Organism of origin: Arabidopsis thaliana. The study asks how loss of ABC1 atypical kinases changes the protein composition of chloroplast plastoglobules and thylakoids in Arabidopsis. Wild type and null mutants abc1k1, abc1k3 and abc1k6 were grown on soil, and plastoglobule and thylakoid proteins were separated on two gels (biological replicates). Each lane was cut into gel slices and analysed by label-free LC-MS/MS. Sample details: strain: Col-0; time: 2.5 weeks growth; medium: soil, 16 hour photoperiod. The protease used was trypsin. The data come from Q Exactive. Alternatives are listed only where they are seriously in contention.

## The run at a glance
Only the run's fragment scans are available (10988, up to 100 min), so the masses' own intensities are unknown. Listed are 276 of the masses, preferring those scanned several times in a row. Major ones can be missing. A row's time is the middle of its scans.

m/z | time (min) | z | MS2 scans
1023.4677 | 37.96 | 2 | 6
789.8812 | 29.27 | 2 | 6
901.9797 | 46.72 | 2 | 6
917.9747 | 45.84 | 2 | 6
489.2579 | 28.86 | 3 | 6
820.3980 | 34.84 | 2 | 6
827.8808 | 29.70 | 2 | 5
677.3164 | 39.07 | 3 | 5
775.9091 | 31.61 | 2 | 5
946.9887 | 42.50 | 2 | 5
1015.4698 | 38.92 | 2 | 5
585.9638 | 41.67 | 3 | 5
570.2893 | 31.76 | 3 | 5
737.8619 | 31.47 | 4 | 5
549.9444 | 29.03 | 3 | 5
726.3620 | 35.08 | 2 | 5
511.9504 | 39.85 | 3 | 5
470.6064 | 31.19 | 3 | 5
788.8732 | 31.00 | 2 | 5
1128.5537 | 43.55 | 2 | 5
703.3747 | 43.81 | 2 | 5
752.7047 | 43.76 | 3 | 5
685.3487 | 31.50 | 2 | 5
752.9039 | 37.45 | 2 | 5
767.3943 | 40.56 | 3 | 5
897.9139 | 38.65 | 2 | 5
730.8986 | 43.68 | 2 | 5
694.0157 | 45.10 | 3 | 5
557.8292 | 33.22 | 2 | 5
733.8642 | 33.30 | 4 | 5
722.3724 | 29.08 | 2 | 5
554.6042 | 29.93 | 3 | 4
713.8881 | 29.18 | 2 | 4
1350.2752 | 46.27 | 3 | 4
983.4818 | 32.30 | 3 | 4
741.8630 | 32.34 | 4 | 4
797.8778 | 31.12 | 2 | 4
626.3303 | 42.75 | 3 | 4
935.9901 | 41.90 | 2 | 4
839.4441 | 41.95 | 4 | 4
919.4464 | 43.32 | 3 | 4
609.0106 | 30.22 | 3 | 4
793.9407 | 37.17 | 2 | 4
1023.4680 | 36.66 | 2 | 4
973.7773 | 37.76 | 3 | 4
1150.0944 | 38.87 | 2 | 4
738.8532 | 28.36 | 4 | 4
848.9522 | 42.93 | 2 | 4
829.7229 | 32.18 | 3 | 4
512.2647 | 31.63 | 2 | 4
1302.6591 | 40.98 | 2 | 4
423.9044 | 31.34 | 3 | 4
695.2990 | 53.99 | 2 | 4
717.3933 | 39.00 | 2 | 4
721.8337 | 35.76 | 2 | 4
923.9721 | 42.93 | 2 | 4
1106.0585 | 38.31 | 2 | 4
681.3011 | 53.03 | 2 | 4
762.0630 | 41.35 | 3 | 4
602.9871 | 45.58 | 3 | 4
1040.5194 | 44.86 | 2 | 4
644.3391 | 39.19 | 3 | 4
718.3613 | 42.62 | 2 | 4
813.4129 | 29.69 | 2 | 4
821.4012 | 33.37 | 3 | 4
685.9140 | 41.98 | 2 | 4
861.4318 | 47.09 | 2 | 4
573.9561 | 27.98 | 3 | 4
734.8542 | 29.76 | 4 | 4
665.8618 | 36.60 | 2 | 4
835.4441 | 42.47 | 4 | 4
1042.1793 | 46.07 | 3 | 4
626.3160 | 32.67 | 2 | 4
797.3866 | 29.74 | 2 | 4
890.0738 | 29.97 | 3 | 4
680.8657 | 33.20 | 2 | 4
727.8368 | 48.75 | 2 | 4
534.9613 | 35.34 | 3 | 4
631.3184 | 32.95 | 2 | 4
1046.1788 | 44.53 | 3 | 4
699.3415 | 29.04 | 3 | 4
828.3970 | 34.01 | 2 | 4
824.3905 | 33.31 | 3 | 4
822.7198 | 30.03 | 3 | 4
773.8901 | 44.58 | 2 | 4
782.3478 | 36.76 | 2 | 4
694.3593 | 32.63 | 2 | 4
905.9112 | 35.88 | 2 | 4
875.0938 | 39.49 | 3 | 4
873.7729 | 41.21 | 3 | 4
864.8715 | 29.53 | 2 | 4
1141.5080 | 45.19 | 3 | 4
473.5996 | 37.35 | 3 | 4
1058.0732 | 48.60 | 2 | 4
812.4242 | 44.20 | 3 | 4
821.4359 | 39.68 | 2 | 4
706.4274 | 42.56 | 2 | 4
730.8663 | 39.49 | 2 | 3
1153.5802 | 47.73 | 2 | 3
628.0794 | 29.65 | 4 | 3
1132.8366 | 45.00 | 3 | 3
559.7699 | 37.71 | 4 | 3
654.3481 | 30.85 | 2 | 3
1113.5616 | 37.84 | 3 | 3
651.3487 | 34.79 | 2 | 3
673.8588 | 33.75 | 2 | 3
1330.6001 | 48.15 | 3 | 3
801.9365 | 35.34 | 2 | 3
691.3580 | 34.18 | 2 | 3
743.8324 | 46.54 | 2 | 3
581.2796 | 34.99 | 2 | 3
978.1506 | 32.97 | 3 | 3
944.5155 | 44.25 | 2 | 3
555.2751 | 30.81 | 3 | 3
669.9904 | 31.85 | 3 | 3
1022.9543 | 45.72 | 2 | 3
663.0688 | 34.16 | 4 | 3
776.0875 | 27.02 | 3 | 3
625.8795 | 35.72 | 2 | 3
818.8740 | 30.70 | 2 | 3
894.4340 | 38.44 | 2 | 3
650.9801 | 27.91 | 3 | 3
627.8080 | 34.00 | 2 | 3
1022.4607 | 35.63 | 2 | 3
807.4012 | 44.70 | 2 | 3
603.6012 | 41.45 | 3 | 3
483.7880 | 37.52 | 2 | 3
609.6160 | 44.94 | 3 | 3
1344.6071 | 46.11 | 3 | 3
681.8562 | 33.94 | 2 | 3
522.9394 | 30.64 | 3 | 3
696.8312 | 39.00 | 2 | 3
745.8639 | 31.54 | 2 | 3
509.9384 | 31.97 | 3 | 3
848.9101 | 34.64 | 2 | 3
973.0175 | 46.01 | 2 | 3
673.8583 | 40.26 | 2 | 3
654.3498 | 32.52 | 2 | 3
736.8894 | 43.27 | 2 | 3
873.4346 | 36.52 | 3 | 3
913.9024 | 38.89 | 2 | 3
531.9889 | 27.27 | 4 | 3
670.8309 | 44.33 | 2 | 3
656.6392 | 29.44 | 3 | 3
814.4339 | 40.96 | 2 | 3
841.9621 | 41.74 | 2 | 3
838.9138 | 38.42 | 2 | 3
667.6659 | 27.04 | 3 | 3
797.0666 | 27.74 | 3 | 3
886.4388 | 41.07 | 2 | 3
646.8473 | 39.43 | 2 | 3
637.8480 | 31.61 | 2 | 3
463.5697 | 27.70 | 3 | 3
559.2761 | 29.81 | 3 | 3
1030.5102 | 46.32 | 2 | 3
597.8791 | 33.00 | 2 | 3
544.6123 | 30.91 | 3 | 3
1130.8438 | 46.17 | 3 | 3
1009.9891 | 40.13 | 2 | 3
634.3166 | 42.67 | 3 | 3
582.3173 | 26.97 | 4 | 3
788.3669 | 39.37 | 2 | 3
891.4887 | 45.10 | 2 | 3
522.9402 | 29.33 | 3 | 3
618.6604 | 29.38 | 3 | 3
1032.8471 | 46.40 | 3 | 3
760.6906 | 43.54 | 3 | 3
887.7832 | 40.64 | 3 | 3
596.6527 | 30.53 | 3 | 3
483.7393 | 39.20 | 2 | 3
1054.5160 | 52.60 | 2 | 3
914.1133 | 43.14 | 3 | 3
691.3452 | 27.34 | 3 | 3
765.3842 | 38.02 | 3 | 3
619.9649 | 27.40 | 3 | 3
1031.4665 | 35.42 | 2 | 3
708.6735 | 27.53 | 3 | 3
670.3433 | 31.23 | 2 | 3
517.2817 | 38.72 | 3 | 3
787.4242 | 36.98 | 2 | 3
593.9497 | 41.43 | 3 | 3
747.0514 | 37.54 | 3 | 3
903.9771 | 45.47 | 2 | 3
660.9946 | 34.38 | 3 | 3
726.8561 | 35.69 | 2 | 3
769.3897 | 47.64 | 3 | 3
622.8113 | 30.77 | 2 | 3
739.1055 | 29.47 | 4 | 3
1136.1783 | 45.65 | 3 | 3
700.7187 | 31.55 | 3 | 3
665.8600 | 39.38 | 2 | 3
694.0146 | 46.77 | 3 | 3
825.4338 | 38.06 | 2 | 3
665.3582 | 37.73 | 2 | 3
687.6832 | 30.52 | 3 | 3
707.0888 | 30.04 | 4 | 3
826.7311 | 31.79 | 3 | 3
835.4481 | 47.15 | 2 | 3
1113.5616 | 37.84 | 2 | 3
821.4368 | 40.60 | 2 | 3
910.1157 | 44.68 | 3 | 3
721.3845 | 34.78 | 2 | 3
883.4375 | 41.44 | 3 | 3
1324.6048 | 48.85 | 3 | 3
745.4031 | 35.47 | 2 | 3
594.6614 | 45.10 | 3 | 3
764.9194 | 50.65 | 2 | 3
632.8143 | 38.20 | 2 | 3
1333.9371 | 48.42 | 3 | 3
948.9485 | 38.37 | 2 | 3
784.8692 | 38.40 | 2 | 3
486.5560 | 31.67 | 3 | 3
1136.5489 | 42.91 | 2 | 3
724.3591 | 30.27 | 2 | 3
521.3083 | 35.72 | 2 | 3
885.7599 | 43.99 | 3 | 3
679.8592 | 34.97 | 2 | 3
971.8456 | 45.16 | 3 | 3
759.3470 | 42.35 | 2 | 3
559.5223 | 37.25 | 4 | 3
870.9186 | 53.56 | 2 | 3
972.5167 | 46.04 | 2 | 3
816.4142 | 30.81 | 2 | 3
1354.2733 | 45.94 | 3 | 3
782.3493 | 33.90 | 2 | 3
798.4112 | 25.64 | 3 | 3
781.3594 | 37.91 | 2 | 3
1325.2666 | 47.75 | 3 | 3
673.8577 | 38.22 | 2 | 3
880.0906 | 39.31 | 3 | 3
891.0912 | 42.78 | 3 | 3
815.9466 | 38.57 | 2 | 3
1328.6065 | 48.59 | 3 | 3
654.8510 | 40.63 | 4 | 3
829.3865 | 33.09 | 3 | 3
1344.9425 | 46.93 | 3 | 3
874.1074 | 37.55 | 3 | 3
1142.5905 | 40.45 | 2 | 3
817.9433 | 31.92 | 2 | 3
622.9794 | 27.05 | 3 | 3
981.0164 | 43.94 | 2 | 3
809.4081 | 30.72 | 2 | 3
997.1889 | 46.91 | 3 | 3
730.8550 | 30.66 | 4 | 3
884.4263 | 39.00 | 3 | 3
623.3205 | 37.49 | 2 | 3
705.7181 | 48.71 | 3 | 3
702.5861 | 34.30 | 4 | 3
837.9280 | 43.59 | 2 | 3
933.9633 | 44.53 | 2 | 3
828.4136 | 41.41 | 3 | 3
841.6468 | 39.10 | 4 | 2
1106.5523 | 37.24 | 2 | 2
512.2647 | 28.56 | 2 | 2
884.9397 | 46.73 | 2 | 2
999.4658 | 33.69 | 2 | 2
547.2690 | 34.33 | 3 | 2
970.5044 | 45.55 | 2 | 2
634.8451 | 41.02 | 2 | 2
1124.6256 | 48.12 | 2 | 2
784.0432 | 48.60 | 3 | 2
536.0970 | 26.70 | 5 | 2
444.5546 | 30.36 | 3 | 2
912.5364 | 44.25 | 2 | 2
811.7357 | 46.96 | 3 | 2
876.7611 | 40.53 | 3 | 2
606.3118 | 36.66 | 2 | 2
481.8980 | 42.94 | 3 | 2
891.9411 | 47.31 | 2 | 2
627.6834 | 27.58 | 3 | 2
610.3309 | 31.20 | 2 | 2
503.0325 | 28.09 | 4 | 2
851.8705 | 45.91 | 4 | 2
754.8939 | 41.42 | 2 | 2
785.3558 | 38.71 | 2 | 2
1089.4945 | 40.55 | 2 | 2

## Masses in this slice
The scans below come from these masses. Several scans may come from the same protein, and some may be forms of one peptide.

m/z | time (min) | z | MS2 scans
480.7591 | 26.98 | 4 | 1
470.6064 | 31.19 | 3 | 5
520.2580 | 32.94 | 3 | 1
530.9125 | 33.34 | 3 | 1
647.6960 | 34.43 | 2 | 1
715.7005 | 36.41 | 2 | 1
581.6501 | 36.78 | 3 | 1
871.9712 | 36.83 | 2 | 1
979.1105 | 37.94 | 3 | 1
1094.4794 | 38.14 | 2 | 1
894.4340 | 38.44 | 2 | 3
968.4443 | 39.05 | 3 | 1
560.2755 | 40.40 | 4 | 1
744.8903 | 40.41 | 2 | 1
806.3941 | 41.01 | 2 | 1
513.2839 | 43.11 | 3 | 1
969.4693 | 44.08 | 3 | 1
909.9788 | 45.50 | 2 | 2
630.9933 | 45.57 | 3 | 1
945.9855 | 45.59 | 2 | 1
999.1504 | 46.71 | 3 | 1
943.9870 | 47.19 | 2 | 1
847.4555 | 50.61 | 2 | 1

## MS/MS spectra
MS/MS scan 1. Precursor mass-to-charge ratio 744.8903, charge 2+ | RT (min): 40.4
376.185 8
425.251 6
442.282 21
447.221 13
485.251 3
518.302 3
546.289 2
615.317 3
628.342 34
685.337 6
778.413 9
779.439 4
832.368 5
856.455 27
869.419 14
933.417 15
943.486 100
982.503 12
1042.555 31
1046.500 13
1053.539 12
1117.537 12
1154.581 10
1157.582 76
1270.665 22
Candidate peptides:
  AFIDVSIDGEPIGR: 99%
Peak identities: 943.486 is y(9), 1157.582 is y(11), 628.342 is y(6), 1042.555 is y(10), 856.455 is y(8), 1270.665 is y(12), 442.282 is y(4), 447.221 is b(4), 376.185 is internal FID, 425.251 is y(4)-NH3, 615.317 is b(6)-H2O, 518.302 is a(5), 546.289 is b(5)

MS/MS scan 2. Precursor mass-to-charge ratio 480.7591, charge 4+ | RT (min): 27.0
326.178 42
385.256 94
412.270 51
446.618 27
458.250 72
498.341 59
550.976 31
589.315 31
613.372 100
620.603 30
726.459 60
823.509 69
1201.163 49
Candidate peptides:
  GPDHPHEAQKPLDLPIR: 90%
Peak identities: 613.372 is y(5), 385.256 is y(3), 823.509 is y(7), 726.459 is y(6), 498.341 is y(4), 589.315 is y(15)^3, 550.976 is y(14)^3

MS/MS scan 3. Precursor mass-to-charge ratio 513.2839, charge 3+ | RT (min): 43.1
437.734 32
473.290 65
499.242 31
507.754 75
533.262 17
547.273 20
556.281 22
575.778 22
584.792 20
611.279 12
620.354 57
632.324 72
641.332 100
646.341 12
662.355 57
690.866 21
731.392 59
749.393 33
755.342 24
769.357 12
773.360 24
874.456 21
Candidate peptides:
  LVLTPAAVEFLNAR with an aluminium ion in place of three protons (+23.958 Da) (unlocalised): 40%
Peak identities: 507.754 is y(9)^2, 473.290 is y(4), 620.354 is y(5), 499.242 is y(9)-NH3^2, 755.342 is y(6)-H2O, 773.360 is y(6), 556.281 is y(10)^2, 547.273 is y(10)-H2O^2

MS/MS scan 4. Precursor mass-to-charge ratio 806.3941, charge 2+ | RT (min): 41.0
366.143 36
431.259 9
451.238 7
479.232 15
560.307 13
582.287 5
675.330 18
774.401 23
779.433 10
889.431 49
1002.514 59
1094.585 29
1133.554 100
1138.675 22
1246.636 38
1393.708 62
Candidate peptides:
  AM[Oxidation]FLMIDVDENVAK: 99%
Peak identities: 1133.554 is y(10), 1393.708 is y(12), 1002.514 is y(9), 889.431 is y(8), 1246.636 is y(11), 774.401 is y(7), 675.330 is y(6), 479.232 is b(4), 560.307 is y(5), 431.259 is y(4), 451.238 is a(4)

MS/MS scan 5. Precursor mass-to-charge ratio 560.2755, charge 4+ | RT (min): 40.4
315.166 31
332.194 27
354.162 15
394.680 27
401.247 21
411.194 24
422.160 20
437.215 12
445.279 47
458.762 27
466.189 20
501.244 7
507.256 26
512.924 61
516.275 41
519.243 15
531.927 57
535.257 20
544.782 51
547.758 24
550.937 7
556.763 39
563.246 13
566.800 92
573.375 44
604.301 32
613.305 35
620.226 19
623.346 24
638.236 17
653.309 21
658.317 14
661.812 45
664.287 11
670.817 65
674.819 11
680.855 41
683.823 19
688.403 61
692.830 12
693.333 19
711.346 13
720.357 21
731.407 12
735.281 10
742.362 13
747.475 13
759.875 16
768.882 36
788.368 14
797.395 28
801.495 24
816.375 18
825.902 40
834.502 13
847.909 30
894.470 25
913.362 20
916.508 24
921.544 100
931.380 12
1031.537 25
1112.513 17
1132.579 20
Candidate peptides:
  ELETAGGPVDLTDDLDKLQGK with an aluminium ion in place of three protons (+23.958 Da); the site is not settled: 90%
Peak identities: 566.800 is y(10)^2, 688.403 is y(6), 445.279 is y(4), 573.375 is y(5), 516.275 is y(9)^2, 315.166 is y(3)-NH3, 847.909 is y(16)^2, 458.762 is y(8)^2, 332.194 is y(3), 1031.537 is y(9), 916.508 is y(8), 801.495 is y(7), 623.346 is y(11)^2, 401.247 is y(7)^2, 1132.579 is y(10), 693.333 is y(12)^2 13C, 683.823 is y(12)-H2O^2, 354.162 is b(3)-H2O, 658.317 is b(7), 742.362 is y(13)^2, 692.830 is y(12)^2

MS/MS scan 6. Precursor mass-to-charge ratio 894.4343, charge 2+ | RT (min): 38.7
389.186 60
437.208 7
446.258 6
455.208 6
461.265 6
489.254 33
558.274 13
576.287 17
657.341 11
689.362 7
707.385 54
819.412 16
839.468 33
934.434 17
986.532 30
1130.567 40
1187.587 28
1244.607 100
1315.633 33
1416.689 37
Candidate peptides:
  ELETAGGPVDLTDDLDK: 90%
Peak identities: 1244.607 is y(12), 1130.567 is y(10), 1416.689 is y(14), 1315.633 is y(13), 1187.587 is y(11), 934.434 is y(8), 819.412 is y(7), 455.208 is b(4)-H2O

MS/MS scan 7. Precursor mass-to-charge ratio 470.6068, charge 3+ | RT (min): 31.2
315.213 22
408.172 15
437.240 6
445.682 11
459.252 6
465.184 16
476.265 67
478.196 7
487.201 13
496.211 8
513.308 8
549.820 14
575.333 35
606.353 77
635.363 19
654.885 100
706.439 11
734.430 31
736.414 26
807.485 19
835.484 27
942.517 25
Candidate peptides:
  TPLRPGGGVVFGPR: 99%
Peak identities: 654.885 is y(13)^2, 606.353 is y(12)^2, 476.265 is y(4), 575.333 is y(5), 835.484 is b(9), 736.414 is b(8), 942.517 is y(10), 807.485 is a(9), 549.820 is y(11)^2

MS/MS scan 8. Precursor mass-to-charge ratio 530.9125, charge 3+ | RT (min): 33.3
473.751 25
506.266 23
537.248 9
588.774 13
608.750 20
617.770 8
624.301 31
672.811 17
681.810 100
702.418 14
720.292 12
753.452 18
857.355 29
Candidate peptides:
  DLDADDFRHPFDK: 90%
Peak identities: 681.810 is y(11)^2, 624.301 is y(10)^2, 473.751 is y(7)^2, 506.266 is y(4), 672.811 is y(11)-H2O^2, 588.774 is y(9)^2

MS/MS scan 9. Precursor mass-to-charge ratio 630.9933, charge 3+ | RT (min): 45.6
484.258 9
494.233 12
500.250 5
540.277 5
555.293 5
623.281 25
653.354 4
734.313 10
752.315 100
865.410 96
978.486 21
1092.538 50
Candidate peptides:
  ATAAVGSLQNLIEEW[Trp->Kynurenin]ER: 40%
Peak identities: 752.315 is y(5), 865.410 is y(6), 1092.538 is y(8), 623.281 is y(4), 978.486 is y(7), 494.233 is y(3), 734.313 is y(5)-H2O, 540.277 is b(7)-H2O, 653.354 is b(8)-H2O

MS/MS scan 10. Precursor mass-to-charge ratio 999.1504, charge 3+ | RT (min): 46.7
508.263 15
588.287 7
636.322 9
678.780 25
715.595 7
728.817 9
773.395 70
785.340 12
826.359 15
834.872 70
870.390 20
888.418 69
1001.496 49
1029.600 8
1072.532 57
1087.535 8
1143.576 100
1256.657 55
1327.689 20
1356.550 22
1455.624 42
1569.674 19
Candidate peptides:
  GFGFVQM[Oxidation]SNENEVNVAIAALDGQNLEGR: 90%
Peak identities: 1143.576 is y(11), 773.395 is y(7), 888.418 is y(8), 1072.532 is y(10), 1256.657 is y(12), 1001.496 is y(9), 1455.624 is b(13), 1356.550 is b(12), 1327.689 is y(13), 870.390 is b(8), 1569.674 is b(14), 508.263 is b(5), 636.322 is b(6)

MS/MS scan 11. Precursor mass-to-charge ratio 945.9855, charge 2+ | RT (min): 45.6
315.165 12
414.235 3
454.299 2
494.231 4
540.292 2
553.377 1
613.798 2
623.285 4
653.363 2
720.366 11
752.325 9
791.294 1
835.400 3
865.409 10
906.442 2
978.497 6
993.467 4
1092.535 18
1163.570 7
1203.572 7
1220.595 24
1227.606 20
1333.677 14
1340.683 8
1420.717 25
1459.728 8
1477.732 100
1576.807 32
Candidate peptides:
  ATAAVGSLQNLIEEW[Trp->Kynurenin]ER: 85%
Peak identities: 1477.732 is y(12), 1576.807 is y(13), 1420.717 is y(11), 1220.595 is y(9), 1092.535 is y(8), 1333.677 is y(10), 315.165 is b(4), 865.409 is y(6), 752.325 is y(5), 1459.728 is y(12)-H2O, 1203.572 is y(9)-NH3, 978.497 is y(7), 623.285 is y(4), 494.231 is y(3), 414.235 is b(5), 653.363 is b(8)-H2O

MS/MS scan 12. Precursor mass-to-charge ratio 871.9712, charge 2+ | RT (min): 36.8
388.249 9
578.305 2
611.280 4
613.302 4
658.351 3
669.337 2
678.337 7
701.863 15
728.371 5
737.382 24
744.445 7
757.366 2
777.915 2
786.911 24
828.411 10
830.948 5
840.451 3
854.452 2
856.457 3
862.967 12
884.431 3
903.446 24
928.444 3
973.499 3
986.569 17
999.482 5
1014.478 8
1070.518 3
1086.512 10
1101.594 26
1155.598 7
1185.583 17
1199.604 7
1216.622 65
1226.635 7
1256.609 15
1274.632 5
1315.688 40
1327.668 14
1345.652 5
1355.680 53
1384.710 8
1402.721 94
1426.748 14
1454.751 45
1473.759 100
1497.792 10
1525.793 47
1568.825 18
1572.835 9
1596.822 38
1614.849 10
Candidate peptides:
  GLVASVDDLERAEVAAK: 99%
Peak identities: 1473.759 is y(14), 1402.721 is y(13), 1216.622 is y(11), 1355.680 is b(13), 1525.793 is b(15), 1454.751 is b(14), 1315.688 is y(12), 1596.822 is b(16), 1101.594 is y(10), 737.382 is y(14)^2, 786.911 is y(15)^2, 1568.825 is a(16), 986.569 is y(9), 701.863 is y(13)^2, 1426.748 is a(14), 862.967 is parent-H2O^2, 1497.792 is a(15), 388.249 is y(4), 1572.835 is y(15), 1384.710 is y(13)-H2O, 1226.635 is b(12), 1199.604 is y(11)-NH3, 678.337 is b(13)^2, 744.445 is y(7), 1155.598 is b(11), 728.371 is y(14)-H2O^2, 658.351 is y(12)^2, 856.457 is y(8)-NH3, 757.366 is b(8), 777.915 is y(15)-H2O^2, 578.305 is b(11)^2, 669.337 is b(13)-H2O^2

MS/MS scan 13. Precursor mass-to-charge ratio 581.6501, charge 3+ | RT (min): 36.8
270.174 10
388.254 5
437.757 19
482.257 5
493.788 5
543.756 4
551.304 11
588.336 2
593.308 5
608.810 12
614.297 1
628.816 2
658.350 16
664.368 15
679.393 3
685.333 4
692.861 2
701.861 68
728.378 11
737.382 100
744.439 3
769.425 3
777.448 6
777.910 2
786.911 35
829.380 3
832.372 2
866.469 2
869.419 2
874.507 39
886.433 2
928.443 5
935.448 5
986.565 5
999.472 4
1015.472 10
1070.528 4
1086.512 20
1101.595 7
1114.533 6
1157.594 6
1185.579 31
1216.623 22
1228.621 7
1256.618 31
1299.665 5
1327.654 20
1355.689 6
The same neutral mass as scan 12, in a different charge state and at about the same time. Recurring here: scan 12's y(7), y(9), y(10), y(11), y(12)^2, y(13)^2, y(14)^2 and y(15)^2.
Candidate peptides:
  GLVASVDDLERAEVAAK: 99%
Peak identities: 737.382 is y(14)^2, 701.861 is y(13)^2, 786.911 is y(15)^2, 1216.623 is y(11), 658.350 is y(12)^2, 608.810 is y(11)^2, 551.304 is y(10)^2, 728.378 is y(14)-H2O^2, 1101.595 is y(10), 1355.689 is b(13), 986.565 is y(9), 493.788 is y(9)^2, 388.254 is y(4), 744.439 is y(7), 692.861 is y(13)-H2O^2, 588.336 is y(6), 777.910 is y(15)-H2O^2

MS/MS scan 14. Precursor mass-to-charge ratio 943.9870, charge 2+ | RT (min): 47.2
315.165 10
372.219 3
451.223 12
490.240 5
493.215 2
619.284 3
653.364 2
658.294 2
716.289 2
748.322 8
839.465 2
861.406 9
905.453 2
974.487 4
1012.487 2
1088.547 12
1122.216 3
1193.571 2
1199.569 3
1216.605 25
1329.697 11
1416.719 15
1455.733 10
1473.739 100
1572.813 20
Compared with scan 11, the neutral mass is about 4.00 Da lighter. Recurring here: that scan's b(4). Shifted by that mass: scan 11's y(3) to 490.240, y(4) to 619.284, y(5) to 748.322, y(6) to 861.406, y(7) to 974.487.
Candidate peptides:
  ATAAVGSLQNLIEEWER: 99%
Peak identities: 1473.739 is y(12), 1216.605 is y(9), 1572.813 is y(13), 1416.719 is y(11), 1088.547 is y(8), 1329.697 is y(10), 1455.733 is y(12)-H2O, 315.165 is b(4), 861.406 is y(6), 748.322 is y(5), 490.240 is y(3), 974.487 is y(7), 1199.569 is y(9)-NH3, 619.284 is y(4), 653.364 is b(8)-H2O

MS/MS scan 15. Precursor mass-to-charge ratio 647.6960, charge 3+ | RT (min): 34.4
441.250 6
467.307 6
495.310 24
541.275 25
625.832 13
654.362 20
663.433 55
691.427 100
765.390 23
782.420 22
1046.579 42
Candidate peptides:
  AGRPIPVPNSGIQISQLGH: 90%
Peak identities: 691.427 is b(7), 663.433 is a(7), 1046.579 is b(11), 541.275 is y(5), 495.310 is b(5), 765.390 is y(7)-NH3, 782.420 is y(7), 654.362 is y(6), 625.832 is y(12)^2

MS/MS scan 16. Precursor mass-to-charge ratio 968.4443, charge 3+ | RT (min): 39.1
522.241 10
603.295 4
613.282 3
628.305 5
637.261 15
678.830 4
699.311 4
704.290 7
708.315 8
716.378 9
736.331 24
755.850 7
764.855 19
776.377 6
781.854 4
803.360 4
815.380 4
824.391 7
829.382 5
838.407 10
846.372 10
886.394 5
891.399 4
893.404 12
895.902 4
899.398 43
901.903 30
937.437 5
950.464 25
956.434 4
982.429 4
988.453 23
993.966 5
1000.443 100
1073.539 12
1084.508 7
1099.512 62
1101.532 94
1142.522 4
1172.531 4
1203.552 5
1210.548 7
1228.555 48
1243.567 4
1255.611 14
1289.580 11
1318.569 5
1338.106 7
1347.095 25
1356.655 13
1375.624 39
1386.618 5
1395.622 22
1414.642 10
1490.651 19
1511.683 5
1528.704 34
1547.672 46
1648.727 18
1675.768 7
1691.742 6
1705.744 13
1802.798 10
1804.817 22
Candidate peptides:
  LPDSFRPSSNPGTGDFEVTYVDDTMR: 99%
Peak identities: 1000.443 is y(8), 1101.532 is b(10), 1099.512 is y(9), 1228.555 is y(10), 1547.672 is y(13), 899.398 is y(7), 1375.624 is y(11), 1528.704 is b(15), 901.903 is y(16)^2, 1347.095 is y(24)^2, 736.331 is y(6), 1395.622 is y(25)^2, 1804.817 is b(17), 764.855 is b(15)^2, 1490.651 is y(12), 1648.727 is y(14), 637.261 is y(5), 1255.611 is b(12), 1705.744 is y(15), 1356.655 is b(13), 1073.539 is a(10), 1289.580 is y(23)^2, 1802.798 is y(16), 522.241 is y(4), 716.378 is b(6), 1675.768 is b(16), 1084.508 is b(20)^2, 1210.548 is y(10)-H2O, 755.850 is b(15)-H2O^2, 829.382 is b(16)-H2O^2, 1386.618 is y(25)-H2O^2, 1511.683 is b(15)-NH3, 628.305 is b(12)^2, 993.966 is b(19)-H2O^2, 1172.531 is y(21)^2, 678.830 is b(13)^2, 982.429 is y(8)-H2O

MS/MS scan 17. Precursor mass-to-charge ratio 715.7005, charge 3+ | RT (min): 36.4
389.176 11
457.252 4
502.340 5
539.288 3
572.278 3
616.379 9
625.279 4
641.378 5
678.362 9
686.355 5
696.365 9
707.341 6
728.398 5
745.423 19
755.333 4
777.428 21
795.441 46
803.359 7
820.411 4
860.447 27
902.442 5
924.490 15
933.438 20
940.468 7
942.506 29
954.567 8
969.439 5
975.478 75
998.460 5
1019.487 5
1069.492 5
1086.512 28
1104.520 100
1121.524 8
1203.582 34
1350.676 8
Candidate peptides:
  EGGAKPVGVFVEDDENTILR: 90%
Peak identities: 1104.520 is y(9), 975.478 is y(8), 795.441 is b(9), 1203.582 is y(10), 942.506 is b(10), 1086.512 is y(9)-H2O, 860.447 is y(7), 777.428 is b(9)-H2O, 745.423 is y(6), 924.490 is b(10)-H2O, 678.362 is b(8)-H2O, 616.379 is y(5), 696.365 is b(8), 1350.676 is y(11), 728.398 is y(6)-NH3, 502.340 is y(4)

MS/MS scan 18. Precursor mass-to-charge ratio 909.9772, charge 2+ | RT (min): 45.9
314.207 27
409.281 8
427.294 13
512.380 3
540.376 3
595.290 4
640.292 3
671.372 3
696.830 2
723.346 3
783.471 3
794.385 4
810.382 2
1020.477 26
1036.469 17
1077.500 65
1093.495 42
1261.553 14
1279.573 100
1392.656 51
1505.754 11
Candidate peptides:
  IISIIEEFGYDKPPTP: 60%
Peak identities: 1279.573 is y(11), 1392.656 is y(12), 314.207 is b(3), 1261.553 is y(11)-H2O, 427.294 is b(4), 1505.754 is y(13), 409.281 is b(4)-H2O, 512.380 is a(5), 540.376 is b(5), 640.292 is y(11)^2, 696.830 is y(12)^2

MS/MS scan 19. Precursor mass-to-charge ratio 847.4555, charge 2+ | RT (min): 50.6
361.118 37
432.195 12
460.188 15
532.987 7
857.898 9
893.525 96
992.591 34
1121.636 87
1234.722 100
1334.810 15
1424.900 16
Candidate peptides:
  DMNVIEVPTFLFIR: 90%
Peak identities: 1234.722 is y(10), 893.525 is y(7), 1121.636 is y(9), 361.118 is b(3), 992.591 is y(8), 460.188 is b(4)

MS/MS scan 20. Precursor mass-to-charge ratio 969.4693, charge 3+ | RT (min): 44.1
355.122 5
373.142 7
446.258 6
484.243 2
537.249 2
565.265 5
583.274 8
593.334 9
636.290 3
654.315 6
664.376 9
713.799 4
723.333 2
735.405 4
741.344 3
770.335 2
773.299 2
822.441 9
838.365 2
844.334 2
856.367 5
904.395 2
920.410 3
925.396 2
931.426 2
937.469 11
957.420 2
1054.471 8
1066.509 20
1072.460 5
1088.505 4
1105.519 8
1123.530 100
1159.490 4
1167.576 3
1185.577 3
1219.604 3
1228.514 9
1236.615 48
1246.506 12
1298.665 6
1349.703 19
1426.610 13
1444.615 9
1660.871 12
Candidate peptides:
  EDQPIASDSESSPTLLIGEDSAAFELGK: 99%
Peak identities: 1123.530 is y(11), 1236.615 is y(12), 1066.509 is y(10), 1349.703 is y(13), 1426.610 is b(14)-H2O, 1660.871 is y(16), 1246.506 is b(12), 937.469 is y(9), 822.441 is y(8), 1444.615 is b(14), 1228.514 is b(12)-H2O, 664.376 is y(6), 593.334 is y(5), 1105.519 is y(11)-H2O, 583.274 is b(5), 373.142 is b(3), 446.258 is y(4), 654.315 is b(6), 1072.460 is b(10), 565.265 is b(5)-H2O, 355.122 is b(3)-H2O, 856.367 is b(8), 735.405 is y(7), 1159.490 is b(11), 741.344 is b(7), 636.290 is b(6)-H2O, 1219.604 is y(12)-NH3, 838.365 is b(8)-H2O, 925.396 is b(9)-H2O, 484.243 is internal PIASD, 723.333 is b(7)-H2O

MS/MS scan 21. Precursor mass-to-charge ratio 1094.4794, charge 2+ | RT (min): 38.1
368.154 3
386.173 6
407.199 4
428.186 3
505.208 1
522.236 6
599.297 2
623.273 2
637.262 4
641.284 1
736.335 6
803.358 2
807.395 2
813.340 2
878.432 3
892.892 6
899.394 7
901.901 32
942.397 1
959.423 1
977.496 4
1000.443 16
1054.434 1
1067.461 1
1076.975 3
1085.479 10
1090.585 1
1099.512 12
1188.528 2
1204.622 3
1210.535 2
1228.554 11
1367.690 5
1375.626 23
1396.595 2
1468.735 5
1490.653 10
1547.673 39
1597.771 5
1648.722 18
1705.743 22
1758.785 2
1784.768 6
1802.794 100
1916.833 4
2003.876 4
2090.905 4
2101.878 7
Relative to scan 16, this peptide measures about 715.37 Da lighter. Recurring here: that scan's y(10), y(11), y(12), y(13), y(14), y(15), y(16) and y(16)^2. Shifted by that mass: scan 16's b(10) to 386.173 (b(4) here), b(15) to 813.340 (b(9) here).
Candidate peptides:
  PSSNPGTGDFEVTYVDDTMR: 99%
Peak identities: 1802.794 is y(16), 1547.673 is y(13), 901.901 is y(16)^2, 1375.626 is y(11), 1705.743 is y(15), 1648.722 is y(14), 1000.443 is y(8), 1099.512 is y(9), 1228.554 is y(10), 1085.479 is parent-H2O^2, 1490.653 is y(12), 899.394 is y(7), 736.335 is y(6), 522.236 is y(4), 892.892 is y(16)-H2O^2, 386.173 is b(4), 637.262 is y(5), 1916.833 is y(17), 2003.876 is y(18), 2090.905 is y(19), 368.154 is b(4)-H2O, 813.340 is b(9), 1188.528 is b(12), 1210.535 is y(10)-H2O, 942.397 is b(10)-H2O, 505.208 is y(4)-NH3

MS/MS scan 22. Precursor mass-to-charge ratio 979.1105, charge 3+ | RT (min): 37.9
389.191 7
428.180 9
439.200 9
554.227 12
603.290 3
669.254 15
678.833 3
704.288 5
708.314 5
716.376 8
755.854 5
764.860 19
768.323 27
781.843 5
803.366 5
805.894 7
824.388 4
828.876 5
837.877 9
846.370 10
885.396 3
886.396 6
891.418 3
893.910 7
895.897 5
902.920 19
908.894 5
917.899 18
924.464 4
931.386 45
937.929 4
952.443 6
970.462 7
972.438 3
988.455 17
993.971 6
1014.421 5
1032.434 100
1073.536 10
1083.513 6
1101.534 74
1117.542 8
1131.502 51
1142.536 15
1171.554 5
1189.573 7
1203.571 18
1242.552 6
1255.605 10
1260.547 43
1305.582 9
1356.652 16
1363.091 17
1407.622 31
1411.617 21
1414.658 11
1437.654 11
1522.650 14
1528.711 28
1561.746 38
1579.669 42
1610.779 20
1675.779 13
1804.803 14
Against scan 16, this peptide measures about 32.00 Da heavier. Shared peaks include scan 16's b(10), b(12), b(13), b(13)^2, b(15), b(15)^2, b(16) and b(17). Shifted by that mass: scan 16's y(4) to 554.227, y(5) to 669.254, y(6) to 768.323, y(7) to 931.386, y(8) to 1032.434.
Candidate peptides:
  LPDSFRPSSNPGTGDFEVTYVDDTM[Dioxidation]R: 85%
Peak identities: 1032.434 is y(8), 1101.534 is b(10), 1131.502 is y(9), 931.386 is y(7), 1260.547 is y(10), 1579.669 is y(13), 1407.622 is y(11), 1528.711 is b(15), 768.323 is y(6), 1411.617 is y(25)^2, 764.860 is b(15)^2, 902.920 is b(17)^2, 917.899 is y(16)^2, 1363.091 is y(24)^2, 1356.652 is b(13), 669.254 is y(5), 1522.650 is y(12), 1804.803 is b(17), 1675.779 is b(16), 554.227 is y(4), 1255.605 is b(12), 1073.536 is a(10), 428.180 is internal PGTGD, 1305.582 is y(23)^2, 439.200 is y(3), 716.376 is b(6), 970.462 is b(9)-NH3, 893.910 is b(17)-H2O^2, 993.971 is b(19)-H2O^2, 952.443 is b(18)^2, 908.894 is y(16)-H2O^2, 755.854 is b(15)-H2O^2, 1014.421 is y(8)-H2O, 678.833 is b(13)^2, 603.290 is internal PDSFR

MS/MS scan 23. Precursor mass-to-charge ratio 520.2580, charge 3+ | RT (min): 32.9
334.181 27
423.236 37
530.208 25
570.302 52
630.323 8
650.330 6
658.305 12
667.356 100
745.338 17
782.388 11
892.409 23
Candidate peptides:
  FSKPSTEDPFFTR: 90%
Peak identities: 667.356 is y(5), 570.302 is y(4), 423.236 is y(3), 334.181 is y(5)^2, 530.208 is internal PSTED, 892.409 is b(8), 782.388 is y(6), 630.323 is b(6)-H2O, 650.330 is y(5)-NH3

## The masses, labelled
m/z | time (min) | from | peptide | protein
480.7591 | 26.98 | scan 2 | GPDHPHEAQKPLDLPIR | RPL13
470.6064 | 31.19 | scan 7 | TPLRPGGGVVFGPR | RPL4
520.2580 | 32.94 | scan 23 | FSKPSTEDPFFTR | HP30-1
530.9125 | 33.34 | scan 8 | DLDADDFRHPFDK | PGM48
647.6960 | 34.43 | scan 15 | AGRPIPVPNSGIQISQLGH | CSP41B
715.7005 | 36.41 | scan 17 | EGGAKPVGVFVEDDENTILR | PAI1 (or a close relative)
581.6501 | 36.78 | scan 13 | GLVASVDDLERAEVAAK | PAP6
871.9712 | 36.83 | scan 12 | GLVASVDDLERAEVAAK | PAP6
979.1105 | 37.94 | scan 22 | LPDSFRPSSNPGTGDFEVTYVDDTM[Dioxidation]R | PAP6
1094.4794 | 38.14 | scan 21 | PSSNPGTGDFEVTYVDDTMR | PAP6
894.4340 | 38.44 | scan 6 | ELETAGGPVDLTDDLDK | PAP6
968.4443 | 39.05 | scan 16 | LPDSFRPSSNPGTGDFEVTYVDDTMR | PAP6
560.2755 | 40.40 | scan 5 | ELETAGGPVDLTDDLDKLQGK and an aluminium ion in place of three protons (+23.958 Da), position not fixed by the fragments | PAP6
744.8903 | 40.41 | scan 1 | AFIDVSIDGEPIGR | CYP26-2
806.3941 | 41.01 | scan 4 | AM[Oxidation]FLMIDVDENVAK | RPL4
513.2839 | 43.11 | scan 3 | LVLTPAAVEFLNAR, carrying an aluminium ion in place of three protons (+23.958 Da) at an undetermined site (only a guess) | RPL4, if the peptide is right
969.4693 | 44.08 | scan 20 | EDQPIASDSESSPTLLIGEDSAAFELGK | Z-ISO
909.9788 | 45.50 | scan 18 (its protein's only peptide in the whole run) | IISIIEEFGYDKPPTP (uncertain) | FAAH, if the peptide is right (rests on one peptide)
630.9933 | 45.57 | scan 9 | ATAAVGSLQNLIEEW[Trp->Kynurenin]ER (only a guess) | CYP26-2, if the peptide is right
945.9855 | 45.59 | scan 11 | ATAAVGSLQNLIEEW[Trp->Kynurenin]ER | CYP26-2
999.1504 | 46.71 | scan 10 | GFGFVQM[Oxidation]SNENEVNVAIAALDGQNLEGR | CP31B
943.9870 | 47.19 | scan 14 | ATAAVGSLQNLIEEWER | CYP26-2
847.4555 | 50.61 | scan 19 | DMNVIEVPTFLFIR | CDSP32

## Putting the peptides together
- Scans 1, 11 and 14: 2 peptides of Peptidyl-prolyl cis-trans isomerase CYP26-2, chloroplastic (CYP26-2, F4HTT6). These scans cover residues 94-107 and 164-180 of its 317 residues. Scan 9 may belong here too.
- Scans 4 and 7: 2 peptides of Large ribosomal subunit protein uL4c (RPL4, O50061). These scans cover residues 130-143 and 207-220 of its 282 residues. Scan 3 may belong here too.
- Scans 5, 6, 12, 13, 16, 21 and 22: 5 peptides of Plastid-lipid-associated protein 6, chloroplastic (PAP6, Q9LW57). These scans cover residues 101-138 and 244-269 of its 284 residues.